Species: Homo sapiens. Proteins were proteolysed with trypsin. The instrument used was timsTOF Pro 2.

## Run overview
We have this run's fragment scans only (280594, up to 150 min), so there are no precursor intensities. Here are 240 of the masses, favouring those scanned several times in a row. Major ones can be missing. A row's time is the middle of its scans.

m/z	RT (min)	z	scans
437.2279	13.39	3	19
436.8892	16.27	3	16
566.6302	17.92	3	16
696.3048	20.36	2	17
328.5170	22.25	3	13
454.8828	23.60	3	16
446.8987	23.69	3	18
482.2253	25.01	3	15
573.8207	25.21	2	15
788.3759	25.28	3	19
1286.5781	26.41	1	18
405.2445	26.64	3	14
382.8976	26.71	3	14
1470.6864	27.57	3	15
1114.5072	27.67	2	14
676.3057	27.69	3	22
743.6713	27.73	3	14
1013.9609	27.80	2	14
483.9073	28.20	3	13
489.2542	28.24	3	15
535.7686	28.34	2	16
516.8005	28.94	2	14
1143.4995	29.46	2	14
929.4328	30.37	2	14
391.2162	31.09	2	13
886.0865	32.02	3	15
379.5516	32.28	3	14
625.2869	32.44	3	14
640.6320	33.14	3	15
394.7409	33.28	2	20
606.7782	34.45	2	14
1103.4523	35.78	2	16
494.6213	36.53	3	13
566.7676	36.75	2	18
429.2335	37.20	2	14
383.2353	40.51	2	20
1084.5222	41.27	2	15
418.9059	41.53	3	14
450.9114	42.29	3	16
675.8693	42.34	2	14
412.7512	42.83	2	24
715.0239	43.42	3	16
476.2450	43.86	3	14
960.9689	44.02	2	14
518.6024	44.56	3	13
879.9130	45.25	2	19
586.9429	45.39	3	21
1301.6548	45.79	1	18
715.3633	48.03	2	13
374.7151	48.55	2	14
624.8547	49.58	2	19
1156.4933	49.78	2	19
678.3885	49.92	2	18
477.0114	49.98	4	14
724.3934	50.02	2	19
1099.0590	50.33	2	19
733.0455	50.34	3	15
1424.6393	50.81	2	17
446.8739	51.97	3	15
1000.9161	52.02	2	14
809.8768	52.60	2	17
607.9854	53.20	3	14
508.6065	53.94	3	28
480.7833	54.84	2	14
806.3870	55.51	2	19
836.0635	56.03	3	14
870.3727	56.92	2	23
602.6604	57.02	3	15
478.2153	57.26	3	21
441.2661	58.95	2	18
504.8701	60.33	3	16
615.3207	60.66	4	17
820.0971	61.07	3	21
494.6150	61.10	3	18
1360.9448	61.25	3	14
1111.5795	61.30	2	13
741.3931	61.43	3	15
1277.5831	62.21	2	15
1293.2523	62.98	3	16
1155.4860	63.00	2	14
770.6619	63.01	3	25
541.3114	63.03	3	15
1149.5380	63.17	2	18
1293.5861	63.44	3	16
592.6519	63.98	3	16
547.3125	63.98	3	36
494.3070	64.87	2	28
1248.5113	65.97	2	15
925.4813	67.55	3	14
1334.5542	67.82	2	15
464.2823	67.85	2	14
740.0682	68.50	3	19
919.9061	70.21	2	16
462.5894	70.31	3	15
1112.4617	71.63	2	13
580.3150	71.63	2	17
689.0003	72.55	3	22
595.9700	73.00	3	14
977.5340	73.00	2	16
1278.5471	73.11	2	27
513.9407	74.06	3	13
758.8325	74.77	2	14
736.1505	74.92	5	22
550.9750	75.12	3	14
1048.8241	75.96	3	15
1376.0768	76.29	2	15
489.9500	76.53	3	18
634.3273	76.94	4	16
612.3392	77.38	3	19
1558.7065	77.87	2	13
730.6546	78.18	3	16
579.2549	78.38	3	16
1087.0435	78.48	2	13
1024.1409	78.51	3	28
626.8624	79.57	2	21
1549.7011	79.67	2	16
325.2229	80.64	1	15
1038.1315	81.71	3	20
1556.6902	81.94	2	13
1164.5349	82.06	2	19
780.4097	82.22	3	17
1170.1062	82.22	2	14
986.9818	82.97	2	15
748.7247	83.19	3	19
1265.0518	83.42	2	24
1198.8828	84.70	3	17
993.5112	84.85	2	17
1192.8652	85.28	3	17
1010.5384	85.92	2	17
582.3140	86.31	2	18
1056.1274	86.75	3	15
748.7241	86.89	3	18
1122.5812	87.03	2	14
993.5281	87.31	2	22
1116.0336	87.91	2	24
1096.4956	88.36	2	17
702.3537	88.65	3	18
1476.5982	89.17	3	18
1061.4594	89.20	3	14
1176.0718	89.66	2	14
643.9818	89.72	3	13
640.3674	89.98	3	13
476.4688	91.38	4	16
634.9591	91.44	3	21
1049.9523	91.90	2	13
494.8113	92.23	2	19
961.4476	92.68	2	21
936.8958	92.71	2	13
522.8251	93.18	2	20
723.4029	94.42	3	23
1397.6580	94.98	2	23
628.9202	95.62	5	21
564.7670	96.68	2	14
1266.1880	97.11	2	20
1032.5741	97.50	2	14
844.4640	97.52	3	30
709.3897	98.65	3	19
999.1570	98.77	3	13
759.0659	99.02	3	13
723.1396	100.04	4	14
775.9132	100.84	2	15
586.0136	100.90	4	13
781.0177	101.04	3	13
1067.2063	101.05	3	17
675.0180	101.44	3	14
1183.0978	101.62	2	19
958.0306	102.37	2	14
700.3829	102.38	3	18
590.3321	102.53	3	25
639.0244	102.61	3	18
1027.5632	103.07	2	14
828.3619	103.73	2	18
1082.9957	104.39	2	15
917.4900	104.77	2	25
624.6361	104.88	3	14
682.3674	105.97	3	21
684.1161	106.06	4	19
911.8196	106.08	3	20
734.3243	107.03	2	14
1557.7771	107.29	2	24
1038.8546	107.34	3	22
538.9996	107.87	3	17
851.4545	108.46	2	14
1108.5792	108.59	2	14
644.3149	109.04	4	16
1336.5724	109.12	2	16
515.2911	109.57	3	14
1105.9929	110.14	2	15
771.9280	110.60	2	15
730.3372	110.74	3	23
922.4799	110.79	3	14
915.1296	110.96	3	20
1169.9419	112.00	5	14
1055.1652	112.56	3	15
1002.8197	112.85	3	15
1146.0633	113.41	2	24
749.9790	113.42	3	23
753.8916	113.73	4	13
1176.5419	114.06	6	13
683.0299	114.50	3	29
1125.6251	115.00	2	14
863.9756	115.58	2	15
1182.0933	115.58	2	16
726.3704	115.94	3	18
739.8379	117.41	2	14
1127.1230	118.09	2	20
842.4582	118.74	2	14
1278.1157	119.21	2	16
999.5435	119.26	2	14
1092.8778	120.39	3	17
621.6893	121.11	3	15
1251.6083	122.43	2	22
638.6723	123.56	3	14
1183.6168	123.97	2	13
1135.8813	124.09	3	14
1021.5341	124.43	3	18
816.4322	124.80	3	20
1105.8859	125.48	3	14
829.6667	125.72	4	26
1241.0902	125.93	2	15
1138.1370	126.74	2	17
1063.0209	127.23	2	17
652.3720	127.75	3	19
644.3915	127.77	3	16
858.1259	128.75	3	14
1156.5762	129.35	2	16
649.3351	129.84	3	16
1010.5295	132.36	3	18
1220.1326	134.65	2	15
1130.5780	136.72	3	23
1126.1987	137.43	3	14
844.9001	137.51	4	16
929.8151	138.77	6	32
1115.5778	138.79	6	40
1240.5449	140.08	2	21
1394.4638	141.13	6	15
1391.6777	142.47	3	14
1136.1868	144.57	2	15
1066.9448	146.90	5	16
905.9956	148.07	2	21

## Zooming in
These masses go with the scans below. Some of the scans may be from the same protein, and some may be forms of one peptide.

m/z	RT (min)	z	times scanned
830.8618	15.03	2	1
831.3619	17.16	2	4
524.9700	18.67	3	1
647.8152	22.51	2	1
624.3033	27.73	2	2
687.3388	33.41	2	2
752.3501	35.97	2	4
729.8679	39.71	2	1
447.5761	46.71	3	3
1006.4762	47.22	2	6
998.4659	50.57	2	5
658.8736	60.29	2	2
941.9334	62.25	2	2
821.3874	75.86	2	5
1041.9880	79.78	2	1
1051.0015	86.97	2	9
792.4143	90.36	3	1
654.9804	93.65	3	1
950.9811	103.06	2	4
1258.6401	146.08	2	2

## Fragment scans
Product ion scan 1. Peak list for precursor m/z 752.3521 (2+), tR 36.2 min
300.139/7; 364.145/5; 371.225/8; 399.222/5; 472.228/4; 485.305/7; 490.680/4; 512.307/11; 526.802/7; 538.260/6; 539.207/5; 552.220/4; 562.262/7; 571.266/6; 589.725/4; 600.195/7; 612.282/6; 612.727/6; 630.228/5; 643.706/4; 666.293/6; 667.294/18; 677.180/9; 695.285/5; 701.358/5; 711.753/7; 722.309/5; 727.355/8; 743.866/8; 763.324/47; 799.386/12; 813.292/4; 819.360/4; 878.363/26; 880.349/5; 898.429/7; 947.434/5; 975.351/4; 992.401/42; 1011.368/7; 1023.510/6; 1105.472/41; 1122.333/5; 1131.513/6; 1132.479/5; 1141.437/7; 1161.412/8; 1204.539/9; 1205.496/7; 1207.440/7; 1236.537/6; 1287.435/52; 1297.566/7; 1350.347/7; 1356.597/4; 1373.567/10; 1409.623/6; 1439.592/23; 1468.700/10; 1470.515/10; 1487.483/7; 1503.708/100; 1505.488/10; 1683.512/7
Putative peptide: VAEVLNDPENM[+15.9949]EK - 0.99
Source protein: Kinesin light chain 1 (KLC1, Q07866)
Interpreted peaks:
- 371.225: a(4)
- 399.222: b(4)
- 512.307: b(5)
- 667.294: y(11)^2
- 763.324: y(6)
- 878.363: y(7)
- 975.351: y(8)-NH3
- 992.401: y(8)
- 1105.472: y(9)
- 1204.539: y(10)

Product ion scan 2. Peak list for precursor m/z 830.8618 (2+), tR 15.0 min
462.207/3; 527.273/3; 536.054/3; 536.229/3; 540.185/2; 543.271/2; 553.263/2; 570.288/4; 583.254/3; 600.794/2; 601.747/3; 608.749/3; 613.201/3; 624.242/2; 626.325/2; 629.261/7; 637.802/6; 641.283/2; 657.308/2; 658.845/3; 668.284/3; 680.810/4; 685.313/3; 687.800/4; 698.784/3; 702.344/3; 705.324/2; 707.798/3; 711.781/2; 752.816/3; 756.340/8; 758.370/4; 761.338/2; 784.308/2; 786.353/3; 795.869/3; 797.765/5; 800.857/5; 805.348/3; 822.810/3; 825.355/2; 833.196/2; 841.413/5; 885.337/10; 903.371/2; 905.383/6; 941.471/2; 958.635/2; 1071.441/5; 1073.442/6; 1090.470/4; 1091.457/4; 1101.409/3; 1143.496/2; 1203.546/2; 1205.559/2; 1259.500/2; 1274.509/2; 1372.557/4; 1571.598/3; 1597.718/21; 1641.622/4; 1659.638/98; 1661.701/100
Putative peptide: AADEALNAM[+15.9949]TSNGSHR - 0.90
Source protein: Stromal interaction molecule 1 (STIM1, Q13586)
Interpreted peaks:
- 553.263: b(6)-H2O
- 637.802: y(12)^2
- 657.308: y(6)
- 668.284: b(7)-NH3
- 685.313: b(7)
- 756.340: b(8)
- 786.353: y(15)-H2O^2
- 903.371: b(9)
- 905.383: y(8)
- 1073.442: b(11)-H2O
- 1090.470: y(10)
- 1091.457: b(11)
- 1203.546: y(11)

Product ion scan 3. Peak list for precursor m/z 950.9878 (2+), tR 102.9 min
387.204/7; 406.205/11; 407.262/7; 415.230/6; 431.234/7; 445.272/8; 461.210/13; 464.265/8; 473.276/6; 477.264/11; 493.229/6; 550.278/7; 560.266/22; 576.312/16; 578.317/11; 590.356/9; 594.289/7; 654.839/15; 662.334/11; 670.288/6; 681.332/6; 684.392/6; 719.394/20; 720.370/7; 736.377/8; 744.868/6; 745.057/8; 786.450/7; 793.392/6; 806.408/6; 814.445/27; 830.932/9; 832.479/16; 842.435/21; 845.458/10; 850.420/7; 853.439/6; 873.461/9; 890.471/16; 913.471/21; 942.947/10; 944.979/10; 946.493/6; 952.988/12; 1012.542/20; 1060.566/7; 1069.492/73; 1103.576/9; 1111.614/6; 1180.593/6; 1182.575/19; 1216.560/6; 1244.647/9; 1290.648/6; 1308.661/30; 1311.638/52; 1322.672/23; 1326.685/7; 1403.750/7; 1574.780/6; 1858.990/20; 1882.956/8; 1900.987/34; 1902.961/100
Putative peptide: LITYVELPQYEETFR - 0.90
Source protein: Stromal interaction molecule 1 (STIM1, Q13586)
Interpreted peaks:
- 406.205: y(3)-NH3
- 473.276: b(4)-H2O
- 493.229: internal-TYVE
- 590.356: b(5)
- 719.394: b(6)
- 832.479: b(7)
- 1069.492: y(8)
- 1182.575: y(9)

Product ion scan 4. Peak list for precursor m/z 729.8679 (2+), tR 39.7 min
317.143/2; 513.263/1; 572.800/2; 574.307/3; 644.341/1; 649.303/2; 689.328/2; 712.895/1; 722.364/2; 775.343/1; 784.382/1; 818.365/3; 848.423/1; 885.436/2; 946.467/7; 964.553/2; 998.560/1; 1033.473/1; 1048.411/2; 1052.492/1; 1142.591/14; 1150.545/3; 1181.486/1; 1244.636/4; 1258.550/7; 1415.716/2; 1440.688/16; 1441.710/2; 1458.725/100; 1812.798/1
Putative peptide: TNTPVKEDWNVR - 0.90
Source protein: General transcription factor II-I (GTF2I, P78347)
Interpreted peaks:
- 317.143: b(3)
- 513.263: b(5)
- 574.307: y(4)
- 689.328: y(5)
- 818.365: y(6)
- 885.436: b(8)
- 946.467: y(7)
- 1142.591: y(9)
- 1458.725: precursor

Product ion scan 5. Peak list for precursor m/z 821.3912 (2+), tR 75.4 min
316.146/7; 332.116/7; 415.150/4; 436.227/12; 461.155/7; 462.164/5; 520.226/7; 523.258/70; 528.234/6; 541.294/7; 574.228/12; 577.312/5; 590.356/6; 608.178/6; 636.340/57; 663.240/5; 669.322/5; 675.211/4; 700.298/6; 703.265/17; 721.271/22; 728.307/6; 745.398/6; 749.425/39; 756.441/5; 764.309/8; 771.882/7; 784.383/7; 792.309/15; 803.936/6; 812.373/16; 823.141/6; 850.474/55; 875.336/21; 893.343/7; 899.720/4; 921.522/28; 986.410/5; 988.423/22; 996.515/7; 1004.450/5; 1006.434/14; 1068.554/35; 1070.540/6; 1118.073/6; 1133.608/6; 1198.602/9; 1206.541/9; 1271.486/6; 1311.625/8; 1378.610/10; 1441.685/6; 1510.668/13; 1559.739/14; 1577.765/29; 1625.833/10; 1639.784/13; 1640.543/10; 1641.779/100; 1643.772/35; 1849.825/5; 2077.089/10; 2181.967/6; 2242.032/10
Putative peptide: LSDEEM[+15.9949]ATILSFNR - 0.99
Source protein: Aldo-keto reductase family 1 member B10 (AKR1B10, O60218) (or a close relative)
Interpreted peaks:
- 316.146: b(3)
- 436.227: y(3)
- 523.258: y(4)
- 574.228: b(5)
- 636.340: y(5)
- 703.265: b(6)-H2O
- 721.271: b(6)
- 728.307: b(7)-CH4SO
- 749.425: y(6)
- 764.309: a(7)
- 792.309: b(7)
- 812.373: precursor-H2O^2
- 850.474: y(7)
- 875.336: b(8)-H2O
- 893.343: b(8)
- 921.522: y(8)
- 988.423: b(9)-H2O
- 1006.434: b(9)
- 1068.554: y(9)
- 1206.541: b(11)
- 1441.685: y(12)
- 1510.668: y(13)-H2O

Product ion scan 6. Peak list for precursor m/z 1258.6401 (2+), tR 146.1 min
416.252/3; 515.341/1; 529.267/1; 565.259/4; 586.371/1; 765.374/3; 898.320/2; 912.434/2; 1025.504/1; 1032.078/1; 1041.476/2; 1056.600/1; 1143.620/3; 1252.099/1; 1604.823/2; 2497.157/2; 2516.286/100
Putative peptide: TSGYGVSLFSSSISSEDILAVLQR - 0.90
Source protein: Collagen alpha-1(XVII) chain (COL17A1, Q9UMD9)
Interpreted peaks:
- 565.259: b(6)
- 586.371: y(5)
- 765.374: b(8)
- 912.434: b(9)
- 1056.600: y(9)
- 1143.620: y(10)
- 1604.823: y(15)
- 2516.286: precursor

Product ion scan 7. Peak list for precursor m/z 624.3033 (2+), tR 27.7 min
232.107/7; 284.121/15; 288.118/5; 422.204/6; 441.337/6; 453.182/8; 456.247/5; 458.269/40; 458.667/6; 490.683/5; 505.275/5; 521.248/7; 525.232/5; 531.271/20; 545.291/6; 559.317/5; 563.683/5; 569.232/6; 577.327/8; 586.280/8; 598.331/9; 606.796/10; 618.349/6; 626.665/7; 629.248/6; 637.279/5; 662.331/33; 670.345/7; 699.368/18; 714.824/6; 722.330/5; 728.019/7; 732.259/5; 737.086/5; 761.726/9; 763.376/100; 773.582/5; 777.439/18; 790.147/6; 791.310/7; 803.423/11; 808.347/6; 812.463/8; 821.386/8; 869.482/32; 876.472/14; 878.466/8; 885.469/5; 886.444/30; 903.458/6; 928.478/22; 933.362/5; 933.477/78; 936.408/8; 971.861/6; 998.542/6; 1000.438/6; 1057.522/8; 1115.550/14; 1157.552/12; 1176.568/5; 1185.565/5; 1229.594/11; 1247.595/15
Putative peptide: GEQGLTGM[+15.9949]P[+15.9949]GIR - 0.70
Source protein: Collagen alpha-1(XVII) chain (COL17A1, Q9UMD9), if the peptide is right
Interpreted peaks:
- 458.269: y(4)
- 531.271: y(10)^2
- 586.280: b(6)
- 598.331: y(6)-CH4SO
- 662.331: y(6)
- 763.376: y(7)
- 812.463: y(8)-CH4SO
- 869.482: y(9)-CH4SO
- 933.477: y(9)
- 1247.595: precursor

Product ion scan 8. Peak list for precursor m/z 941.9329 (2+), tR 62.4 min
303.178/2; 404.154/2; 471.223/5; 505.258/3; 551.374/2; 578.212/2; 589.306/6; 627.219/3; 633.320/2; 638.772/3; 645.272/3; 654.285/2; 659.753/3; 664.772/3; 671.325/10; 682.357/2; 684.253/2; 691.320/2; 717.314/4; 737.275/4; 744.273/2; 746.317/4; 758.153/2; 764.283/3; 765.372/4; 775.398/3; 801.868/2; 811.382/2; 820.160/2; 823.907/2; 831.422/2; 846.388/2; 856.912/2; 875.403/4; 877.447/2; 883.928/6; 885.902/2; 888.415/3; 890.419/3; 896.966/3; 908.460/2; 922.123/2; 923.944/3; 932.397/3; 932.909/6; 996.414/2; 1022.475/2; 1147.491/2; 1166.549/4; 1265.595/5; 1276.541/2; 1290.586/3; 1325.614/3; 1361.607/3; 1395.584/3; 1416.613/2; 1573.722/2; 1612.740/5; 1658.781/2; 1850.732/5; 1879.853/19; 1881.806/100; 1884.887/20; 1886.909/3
Putative peptide: NGVQ[+0.9840]AM[+15.9949]VEFDSVQSAQR - 0.40; N[+0.9840]GVQAM[+15.9949]VEFDSVQSAQR - 0.40
The site of the modification is ambiguous.
Source protein: Heterogeneous nuclear ribonucleoprotein L (HNRNPL, P14866), if the peptide is right
Interpreted peaks for the first candidate:
- 303.178: y(2)
- 471.223: b(5)
- 589.306: y(5)
- 633.320: y(11)^2
- 717.314: b(7)
- 775.398: y(7)
- 890.419: y(8)
- 1166.549: y(10)
- 1265.595: y(11)
- 1276.541: b(12)-H2O
- 1612.740: y(14)

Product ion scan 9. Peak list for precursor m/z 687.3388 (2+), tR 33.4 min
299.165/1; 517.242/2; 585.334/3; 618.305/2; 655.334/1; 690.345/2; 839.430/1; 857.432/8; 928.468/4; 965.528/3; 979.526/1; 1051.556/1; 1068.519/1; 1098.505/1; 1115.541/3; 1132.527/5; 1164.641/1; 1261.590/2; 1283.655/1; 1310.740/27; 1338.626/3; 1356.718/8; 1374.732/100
Putative peptide: LQGM[+15.9949]APAAGADLDK - 0.90
Source protein: Collagen alpha-1(XVII) chain (COL17A1, Q9UMD9)
Interpreted peaks:
- 517.242: b(5)
- 618.305: y(6)
- 655.334: precursor-CH4SO^2
- 857.432: y(9)
- 928.468: y(10)
- 1132.527: y(12)

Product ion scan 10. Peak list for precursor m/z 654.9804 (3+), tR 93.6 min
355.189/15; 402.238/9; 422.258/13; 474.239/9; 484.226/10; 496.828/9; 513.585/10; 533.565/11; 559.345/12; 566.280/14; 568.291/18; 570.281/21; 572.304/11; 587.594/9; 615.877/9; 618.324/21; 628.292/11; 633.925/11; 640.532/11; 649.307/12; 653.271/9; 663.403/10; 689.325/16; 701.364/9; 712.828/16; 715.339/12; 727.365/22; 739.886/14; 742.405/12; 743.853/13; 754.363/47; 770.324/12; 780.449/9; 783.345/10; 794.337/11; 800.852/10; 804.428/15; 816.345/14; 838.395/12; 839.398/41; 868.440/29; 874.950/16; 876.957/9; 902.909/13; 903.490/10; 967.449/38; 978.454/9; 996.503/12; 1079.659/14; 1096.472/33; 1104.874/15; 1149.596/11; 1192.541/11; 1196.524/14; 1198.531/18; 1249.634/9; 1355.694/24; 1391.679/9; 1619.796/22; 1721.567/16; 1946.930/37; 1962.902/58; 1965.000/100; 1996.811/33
Putative peptide: IGLHSDSQEELWM[+15.9949]FVR - 0.90
Source protein: Collagen alpha-1(XVII) chain (COL17A1, Q9UMD9)
Interpreted peaks:
- 484.226: b(9)^2
- 568.291: y(4)
- 649.307: precursor-NH3^3
- 689.325: b(12)-H2O^2
- 754.363: y(5)
- 838.395: b(8)
- 967.449: b(9)
- 996.503: y(7)
- 1096.472: b(10)
- 1192.541: b(11)-NH3

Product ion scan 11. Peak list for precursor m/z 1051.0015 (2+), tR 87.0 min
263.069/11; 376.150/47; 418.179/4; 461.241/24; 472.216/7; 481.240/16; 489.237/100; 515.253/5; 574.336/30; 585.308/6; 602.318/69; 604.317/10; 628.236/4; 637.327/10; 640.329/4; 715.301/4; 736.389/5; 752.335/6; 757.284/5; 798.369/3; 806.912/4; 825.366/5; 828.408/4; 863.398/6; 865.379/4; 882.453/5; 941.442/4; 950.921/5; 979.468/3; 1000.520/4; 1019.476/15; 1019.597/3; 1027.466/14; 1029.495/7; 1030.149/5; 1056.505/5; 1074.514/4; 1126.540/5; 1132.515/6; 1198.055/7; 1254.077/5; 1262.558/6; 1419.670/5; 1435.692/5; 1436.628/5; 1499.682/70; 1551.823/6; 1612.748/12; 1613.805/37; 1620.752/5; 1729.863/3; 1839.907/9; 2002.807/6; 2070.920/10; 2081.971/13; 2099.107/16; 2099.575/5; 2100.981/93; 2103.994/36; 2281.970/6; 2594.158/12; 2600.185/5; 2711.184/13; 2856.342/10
Putative peptide: DM[+15.9949]IILPEMVGSM[+31.9898]VGVYNGK - 0.35
Source protein: Small ribosomal subunit protein uS19 (RPS15, P62841), if the peptide is right
Interpreted peaks:
- 263.069: b(2)
- 376.150: b(3)
- 461.241: a(4)
- 481.240: y(4)
- 489.237: b(4)
- 602.318: b(5)
- 637.327: y(6)
- 736.389: y(7)
- 798.369: y(15)-NH3^2
- 828.408: b(7)
- 941.442: b(8)-H2O
- 1499.682: y(14)
- 1612.748: y(15)
- 1620.752: b(15)
- 2100.981: precursor

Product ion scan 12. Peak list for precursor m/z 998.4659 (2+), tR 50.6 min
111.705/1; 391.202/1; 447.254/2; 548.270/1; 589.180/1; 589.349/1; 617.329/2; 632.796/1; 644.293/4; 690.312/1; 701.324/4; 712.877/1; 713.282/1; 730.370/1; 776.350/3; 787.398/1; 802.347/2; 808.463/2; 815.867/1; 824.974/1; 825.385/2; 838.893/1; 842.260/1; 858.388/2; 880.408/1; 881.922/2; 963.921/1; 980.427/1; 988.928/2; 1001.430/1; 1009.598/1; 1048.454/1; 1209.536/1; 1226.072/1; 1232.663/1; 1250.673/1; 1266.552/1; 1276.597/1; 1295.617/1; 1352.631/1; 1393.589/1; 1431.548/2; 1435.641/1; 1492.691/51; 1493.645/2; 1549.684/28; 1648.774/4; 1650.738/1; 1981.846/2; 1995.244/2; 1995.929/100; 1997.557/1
Putative peptide: SFIVGP[+15.9949]P[+15.9949]GP[+15.9949]P[+15.9949]GPQGPP[+15.9949]GDSR - 0.15; SFIVGP[+15.9949]P[+15.9949]GPP[+15.9949]GP[+15.9949]QGPP[+15.9949]GDSR - 0.15
The site of the modification is ambiguous.
Source protein: Collagen alpha-1(XVII) chain (COL17A1, Q9UMD9), if the peptide is right
Interpreted peaks for the first candidate:
- 447.254: b(4)
- 617.329: b(6)
- 644.293: y(6)
- 690.312: y(14)^2
- 701.324: y(7)
- 730.370: b(7)
- 787.398: b(8)
- 815.867: y(17)-H2O^2
- 1209.536: y(12)
- 1266.552: y(13)
- 1295.617: b(13)
- 1352.631: b(14)
- 1492.691: y(15)
- 1549.684: y(16)
- 1648.774: y(17)
- 1995.929: precursor

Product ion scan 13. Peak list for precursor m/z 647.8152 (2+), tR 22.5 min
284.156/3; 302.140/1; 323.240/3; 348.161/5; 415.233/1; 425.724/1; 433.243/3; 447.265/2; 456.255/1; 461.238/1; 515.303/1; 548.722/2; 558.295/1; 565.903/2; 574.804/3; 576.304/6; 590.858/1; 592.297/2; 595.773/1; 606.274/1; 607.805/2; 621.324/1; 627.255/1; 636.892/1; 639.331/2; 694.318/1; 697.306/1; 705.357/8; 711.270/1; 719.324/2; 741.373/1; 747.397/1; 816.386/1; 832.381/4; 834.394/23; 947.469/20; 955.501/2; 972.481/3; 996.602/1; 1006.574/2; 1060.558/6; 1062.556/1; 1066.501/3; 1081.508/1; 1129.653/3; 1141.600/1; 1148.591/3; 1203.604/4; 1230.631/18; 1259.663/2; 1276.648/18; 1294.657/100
Putative peptide: M[+15.9949]SLIEEEGSKR - 0.99
Source protein: Glycogen phosphorylase, liver form (PYGL, P06737)
Interpreted peaks:
- 348.161: b(3)
- 433.243: a(4)
- 447.265: y(4)
- 461.238: b(4)
- 558.295: y(5)-H2O
- 576.304: y(5)
- 705.357: y(6)
- 719.324: b(6)
- 816.386: y(7)-H2O
- 834.394: y(7)
- 947.469: y(8)
- 1060.558: y(9)

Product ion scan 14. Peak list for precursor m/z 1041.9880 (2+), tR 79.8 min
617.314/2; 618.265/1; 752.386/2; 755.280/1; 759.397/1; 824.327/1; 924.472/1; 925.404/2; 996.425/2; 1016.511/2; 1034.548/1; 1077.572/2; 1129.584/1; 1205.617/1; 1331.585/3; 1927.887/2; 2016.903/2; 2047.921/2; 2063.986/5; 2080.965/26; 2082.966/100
Putative peptide: GPP[+15.9949]GVSGALATYAAENSDSFR - 0.35
Source protein: Collagen alpha-1(XVII) chain (COL17A1, Q9UMD9), if the peptide is right
Interpreted peaks:
- 752.386: b(9)
- 924.472: b(11)
- 925.404: y(8)
- 996.425: y(9)
- 1331.585: y(12)
- 2082.966: precursor

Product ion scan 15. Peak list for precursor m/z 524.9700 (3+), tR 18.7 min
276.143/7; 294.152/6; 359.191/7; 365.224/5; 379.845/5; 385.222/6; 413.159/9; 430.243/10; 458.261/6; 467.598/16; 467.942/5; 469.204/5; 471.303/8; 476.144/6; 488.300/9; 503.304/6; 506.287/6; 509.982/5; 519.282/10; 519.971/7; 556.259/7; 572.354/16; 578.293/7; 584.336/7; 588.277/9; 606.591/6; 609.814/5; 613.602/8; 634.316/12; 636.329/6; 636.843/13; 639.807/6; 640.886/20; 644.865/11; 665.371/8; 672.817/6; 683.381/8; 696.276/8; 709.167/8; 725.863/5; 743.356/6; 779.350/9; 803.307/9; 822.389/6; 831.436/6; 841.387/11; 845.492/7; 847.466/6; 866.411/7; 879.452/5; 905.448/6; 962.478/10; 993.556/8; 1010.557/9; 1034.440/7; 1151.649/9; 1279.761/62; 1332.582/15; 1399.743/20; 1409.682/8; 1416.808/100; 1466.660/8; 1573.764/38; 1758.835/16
Putative peptide: GVHLRPVNQTARPK - 0.90
Source protein: Shootin-1 (SHTN1, A0MZ66)
Interpreted peaks:
- 276.143: b(3)-H2O
- 294.152: b(3)
- 471.303: y(4)
- 572.354: y(5)
- 665.371: b(12)^2
- 683.381: y(6)-NH3
- 993.556: y(9)-NH3
- 1010.557: y(9)
- 1279.761: y(11)
- 1416.808: y(12)

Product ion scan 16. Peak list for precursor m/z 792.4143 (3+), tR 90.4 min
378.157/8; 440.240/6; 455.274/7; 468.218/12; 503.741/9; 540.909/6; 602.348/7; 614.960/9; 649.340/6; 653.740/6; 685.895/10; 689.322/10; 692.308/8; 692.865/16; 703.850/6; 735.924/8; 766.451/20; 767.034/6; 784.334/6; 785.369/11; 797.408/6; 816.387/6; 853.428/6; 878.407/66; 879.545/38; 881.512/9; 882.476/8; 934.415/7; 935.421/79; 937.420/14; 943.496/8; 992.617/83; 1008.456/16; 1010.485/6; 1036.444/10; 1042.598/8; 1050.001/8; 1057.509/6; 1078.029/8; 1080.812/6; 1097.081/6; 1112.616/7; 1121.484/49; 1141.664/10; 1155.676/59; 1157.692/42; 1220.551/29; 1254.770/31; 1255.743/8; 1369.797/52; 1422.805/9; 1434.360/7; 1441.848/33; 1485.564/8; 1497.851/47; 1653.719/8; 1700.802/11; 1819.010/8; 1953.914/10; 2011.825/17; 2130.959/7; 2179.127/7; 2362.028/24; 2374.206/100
Putative peptide: RIGQPTLLLYVDAGPETM[+15.9949]TQR - 0.90
Source protein: Adenylate kinase isoenzyme 1 (AK1, P00568)
Interpreted peaks:
- 455.274: b(4)
- 468.218: y(8)^2
- 503.741: y(9)^2
- 692.308: y(12)^2
- 766.451: b(7)
- 853.428: y(15)-NH3^2
- 878.407: y(7)
- 879.545: b(8)
- 935.421: y(8)
- 992.617: b(9)
- 1121.484: y(10)
- 1155.676: b(10)
- 1220.551: y(11)
- 1254.770: b(11)
- 1369.797: b(12)
- 1422.805: b(13)-H2O
- 1497.851: b(14)

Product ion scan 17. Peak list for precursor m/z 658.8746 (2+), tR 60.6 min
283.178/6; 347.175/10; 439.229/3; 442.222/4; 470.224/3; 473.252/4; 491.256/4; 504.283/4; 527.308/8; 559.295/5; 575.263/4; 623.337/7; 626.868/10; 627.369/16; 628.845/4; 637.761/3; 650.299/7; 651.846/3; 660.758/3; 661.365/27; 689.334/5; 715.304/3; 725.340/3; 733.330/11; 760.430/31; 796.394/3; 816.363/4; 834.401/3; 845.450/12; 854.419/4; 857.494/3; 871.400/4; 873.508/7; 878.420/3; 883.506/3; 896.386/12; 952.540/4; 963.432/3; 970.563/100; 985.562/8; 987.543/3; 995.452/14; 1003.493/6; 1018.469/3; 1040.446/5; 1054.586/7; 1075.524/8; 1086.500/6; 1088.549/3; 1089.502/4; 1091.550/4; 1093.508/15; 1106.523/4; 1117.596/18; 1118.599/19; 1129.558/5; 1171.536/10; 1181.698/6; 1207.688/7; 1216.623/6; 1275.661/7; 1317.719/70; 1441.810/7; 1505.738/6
Putative peptide: AKM[+15.9949]PIVGLGTWK - 0.99
Source protein: Aldo-keto reductase family 1 member B10 (AKR1B10, O60218)
Interpreted peaks:
- 347.175: b(3)
- 473.252: y(4)-H2O
- 491.256: y(4)
- 527.308: y(10)-CH4SO^2
- 559.295: y(10)^2
- 626.868: precursor-CH4SO^2
- 627.369: precursor-CH4SO^2+i
- 661.365: y(6)
- 760.430: y(7)
- 873.508: y(8)
- 883.506: b(9)
- 952.540: y(9)-H2O
- 970.563: y(9)
- 1117.596: y(10)
- 1118.599: y(10)+i
- 1181.698: y(11)-CH4SO

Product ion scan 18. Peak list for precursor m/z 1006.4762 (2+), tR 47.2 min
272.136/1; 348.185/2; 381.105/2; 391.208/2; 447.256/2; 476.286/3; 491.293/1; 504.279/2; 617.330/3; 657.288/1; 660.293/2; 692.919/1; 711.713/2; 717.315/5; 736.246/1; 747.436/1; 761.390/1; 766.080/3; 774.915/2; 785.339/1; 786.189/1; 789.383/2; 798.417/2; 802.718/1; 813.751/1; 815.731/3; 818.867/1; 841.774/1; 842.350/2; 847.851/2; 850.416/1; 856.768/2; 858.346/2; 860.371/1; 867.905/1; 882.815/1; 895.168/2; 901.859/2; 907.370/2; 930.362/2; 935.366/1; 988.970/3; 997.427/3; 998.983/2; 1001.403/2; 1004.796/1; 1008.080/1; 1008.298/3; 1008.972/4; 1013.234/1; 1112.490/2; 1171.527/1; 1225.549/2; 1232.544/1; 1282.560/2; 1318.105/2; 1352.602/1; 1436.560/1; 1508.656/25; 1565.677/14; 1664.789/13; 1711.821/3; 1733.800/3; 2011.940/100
Putative peptide: SFIVGP[+15.9949]P[+15.9949]GP[+15.9949]P[+15.9949]GPQGP[+15.9949]P[+15.9949]GDSR - 0.30
Source protein: Collagen alpha-1(XVII) chain (COL17A1, Q9UMD9), if the peptide is right
Interpreted peaks:
- 348.185: b(3)
- 447.256: b(4)
- 476.286: a(5)
- 504.279: b(5)
- 617.330: b(6)
- 660.293: y(6)
- 717.315: y(7)
- 1112.490: y(11)
- 1225.549: y(12)
- 1282.560: y(13)
- 1508.656: y(15)
- 1565.677: y(16)
- 2011.940: precursor

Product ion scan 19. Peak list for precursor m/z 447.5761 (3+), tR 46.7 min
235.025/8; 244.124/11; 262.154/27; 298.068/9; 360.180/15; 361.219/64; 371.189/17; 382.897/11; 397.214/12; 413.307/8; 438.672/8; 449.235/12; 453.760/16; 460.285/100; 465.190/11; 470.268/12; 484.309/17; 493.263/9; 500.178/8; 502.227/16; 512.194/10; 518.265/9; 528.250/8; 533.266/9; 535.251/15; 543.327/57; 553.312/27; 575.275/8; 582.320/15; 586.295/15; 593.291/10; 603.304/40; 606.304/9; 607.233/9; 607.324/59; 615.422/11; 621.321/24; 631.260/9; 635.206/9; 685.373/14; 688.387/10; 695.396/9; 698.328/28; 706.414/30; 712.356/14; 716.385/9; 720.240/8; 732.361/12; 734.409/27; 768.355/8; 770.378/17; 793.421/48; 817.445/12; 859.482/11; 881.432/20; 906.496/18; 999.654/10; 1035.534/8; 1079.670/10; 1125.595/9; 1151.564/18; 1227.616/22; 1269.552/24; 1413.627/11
Putative peptide: LKELSYM[+15.9949]VVSR - 0.99
Source protein: CD109 antigen (CD109, Q6YHK3)
Interpreted peaks:
- 262.154: y(2)
- 361.219: y(3)
- 460.285: y(4)
- 484.309: b(4)
- 607.324: y(5)
- 706.414: a(6)
- 716.385: b(6)-H2O
- 734.409: b(6)
- 770.378: y(6)
- 793.421: y(7)-CH4SO
- 817.445: b(7)-CH4SO
- 881.432: b(7)
- 906.496: y(8)-CH4SO
- 1035.534: y(9)-CH4SO
- 1227.616: y(10)

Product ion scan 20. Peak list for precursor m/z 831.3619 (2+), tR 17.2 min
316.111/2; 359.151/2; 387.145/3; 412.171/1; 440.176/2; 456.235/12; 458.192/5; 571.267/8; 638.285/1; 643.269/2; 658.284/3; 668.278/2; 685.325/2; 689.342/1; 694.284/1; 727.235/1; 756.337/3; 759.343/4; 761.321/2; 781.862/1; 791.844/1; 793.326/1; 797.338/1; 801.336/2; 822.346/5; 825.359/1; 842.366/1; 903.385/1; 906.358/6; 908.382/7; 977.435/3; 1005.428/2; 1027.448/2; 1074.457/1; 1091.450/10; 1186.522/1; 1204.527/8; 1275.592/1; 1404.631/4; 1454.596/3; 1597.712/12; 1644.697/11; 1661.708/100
Relative to scan 2, this peptide measures about 1.00 Da heavier. Shared peaks include that scan's b(7), b(8), b(9) and b(11). Moved by the same mass: that scan's y(11) to 1204.527.
Putative peptide: AADEALNAM[+15.9949]TSN[+0.9840]GSHR - 0.98
Source protein: Stromal interaction molecule 1 (STIM1, Q13586)
Interpreted peaks:
- 316.111: internal-ADE
- 359.151: a(4)
- 387.145: b(4)
- 440.176: b(5)-H2O
- 456.235: y(4)
- 458.192: b(5)
- 571.267: b(6)
- 638.285: y(12)^2
- 658.284: y(6)
- 668.278: b(7)-NH3
- 685.325: b(7)
- 694.284: y(13)-NH3^2
- 756.337: b(8)
- 759.343: y(7)
- 822.346: precursor-H2O^2
- 842.366: y(8)-CH4SO
- 903.385: b(9)
- 906.358: y(8)
- 1027.448: y(10)-CH4SO
- 1074.457: b(11)-NH3
- 1091.450: b(11)
- 1186.522: y(11)-H2O
- 1204.527: y(11)
- 1275.592: y(12)
- 1404.631: y(13)
- 1661.708: precursor

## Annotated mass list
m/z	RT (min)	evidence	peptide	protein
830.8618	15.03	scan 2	AADEALNAM[+15.9949]TSNGSHR	STIM1
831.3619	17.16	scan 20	AADEALNAM[+15.9949]TSN[+0.9840]GSHR	STIM1
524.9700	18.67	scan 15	GVHLRPVNQTARPK	SHTN1
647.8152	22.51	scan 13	M[+15.9949]SLIEEEGSKR	PYGL
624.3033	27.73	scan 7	GEQGLTGM[+15.9949]P[+15.9949]GIR (uncertain)	COL17A1, if the peptide is right
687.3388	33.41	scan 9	LQGM[+15.9949]APAAGADLDK	COL17A1
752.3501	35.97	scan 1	VAEVLNDPENM[+15.9949]EK	KLC1
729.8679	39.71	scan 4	TNTPVKEDWNVR	GTF2I
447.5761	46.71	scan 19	LKELSYM[+15.9949]VVSR	CD109
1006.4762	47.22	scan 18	SFIVGP[+15.9949]P[+15.9949]GP[+15.9949]P[+15.9949]GPQGP[+15.9949]P[+15.9949]GDSR (only a guess)	COL17A1, if the peptide is right
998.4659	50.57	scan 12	SFIVGP[+15.9949]P[+15.9949]GP[+15.9949]P[+15.9949]GPQGPP[+15.9949]GDSR (only a guess)	COL17A1, if the peptide is right
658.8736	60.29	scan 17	AKM[+15.9949]PIVGLGTWK	AKR1B10
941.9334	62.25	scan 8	NGVQ[+0.9840]AM[+15.9949]VEFDSVQSAQR (only a guess)	HNRNPL, if the peptide is right
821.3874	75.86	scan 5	LSDEEM[+15.9949]ATILSFNR	AKR1B10 (or a close relative)
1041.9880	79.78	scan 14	GPP[+15.9949]GVSGALATYAAENSDSFR (only a guess)	COL17A1, if the peptide is right
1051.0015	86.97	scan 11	DM[+15.9949]IILPEMVGSM[+31.9898]VGVYNGK (only a guess)	RPS15, if the peptide is right
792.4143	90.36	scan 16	RIGQPTLLLYVDAGPETM[+15.9949]TQR	AK1
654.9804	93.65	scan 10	IGLHSDSQEELWM[+15.9949]FVR	COL17A1
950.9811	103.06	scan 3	LITYVELPQYEETFR	STIM1
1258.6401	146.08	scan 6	TSGYGVSLFSSSISSEDILAVLQR	COL17A1

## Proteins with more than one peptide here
- Scans 2, 3 and 20: 2 peptides of Stromal interaction molecule 1 (STIM1, Q13586). These scans cover residues 141-155 and 543-558 of its 685 residues.
- Scans 5 and 17: 2 peptides of Aldo-keto reductase family 1 member B10 (AKR1B10, O60218). These scans cover residues 11-22 and 281-294 of its 316 residues. 1 of the peptides could also come from a close relative.
- Scans 6, 9 and 10: 3 peptides of Collagen alpha-1(XVII) chain (COL17A1, Q9UMD9). These scans cover residues 524-553 and 1070-1093 of its 1497 residues. Scans 7, 12, 14 and 18 may belong here too.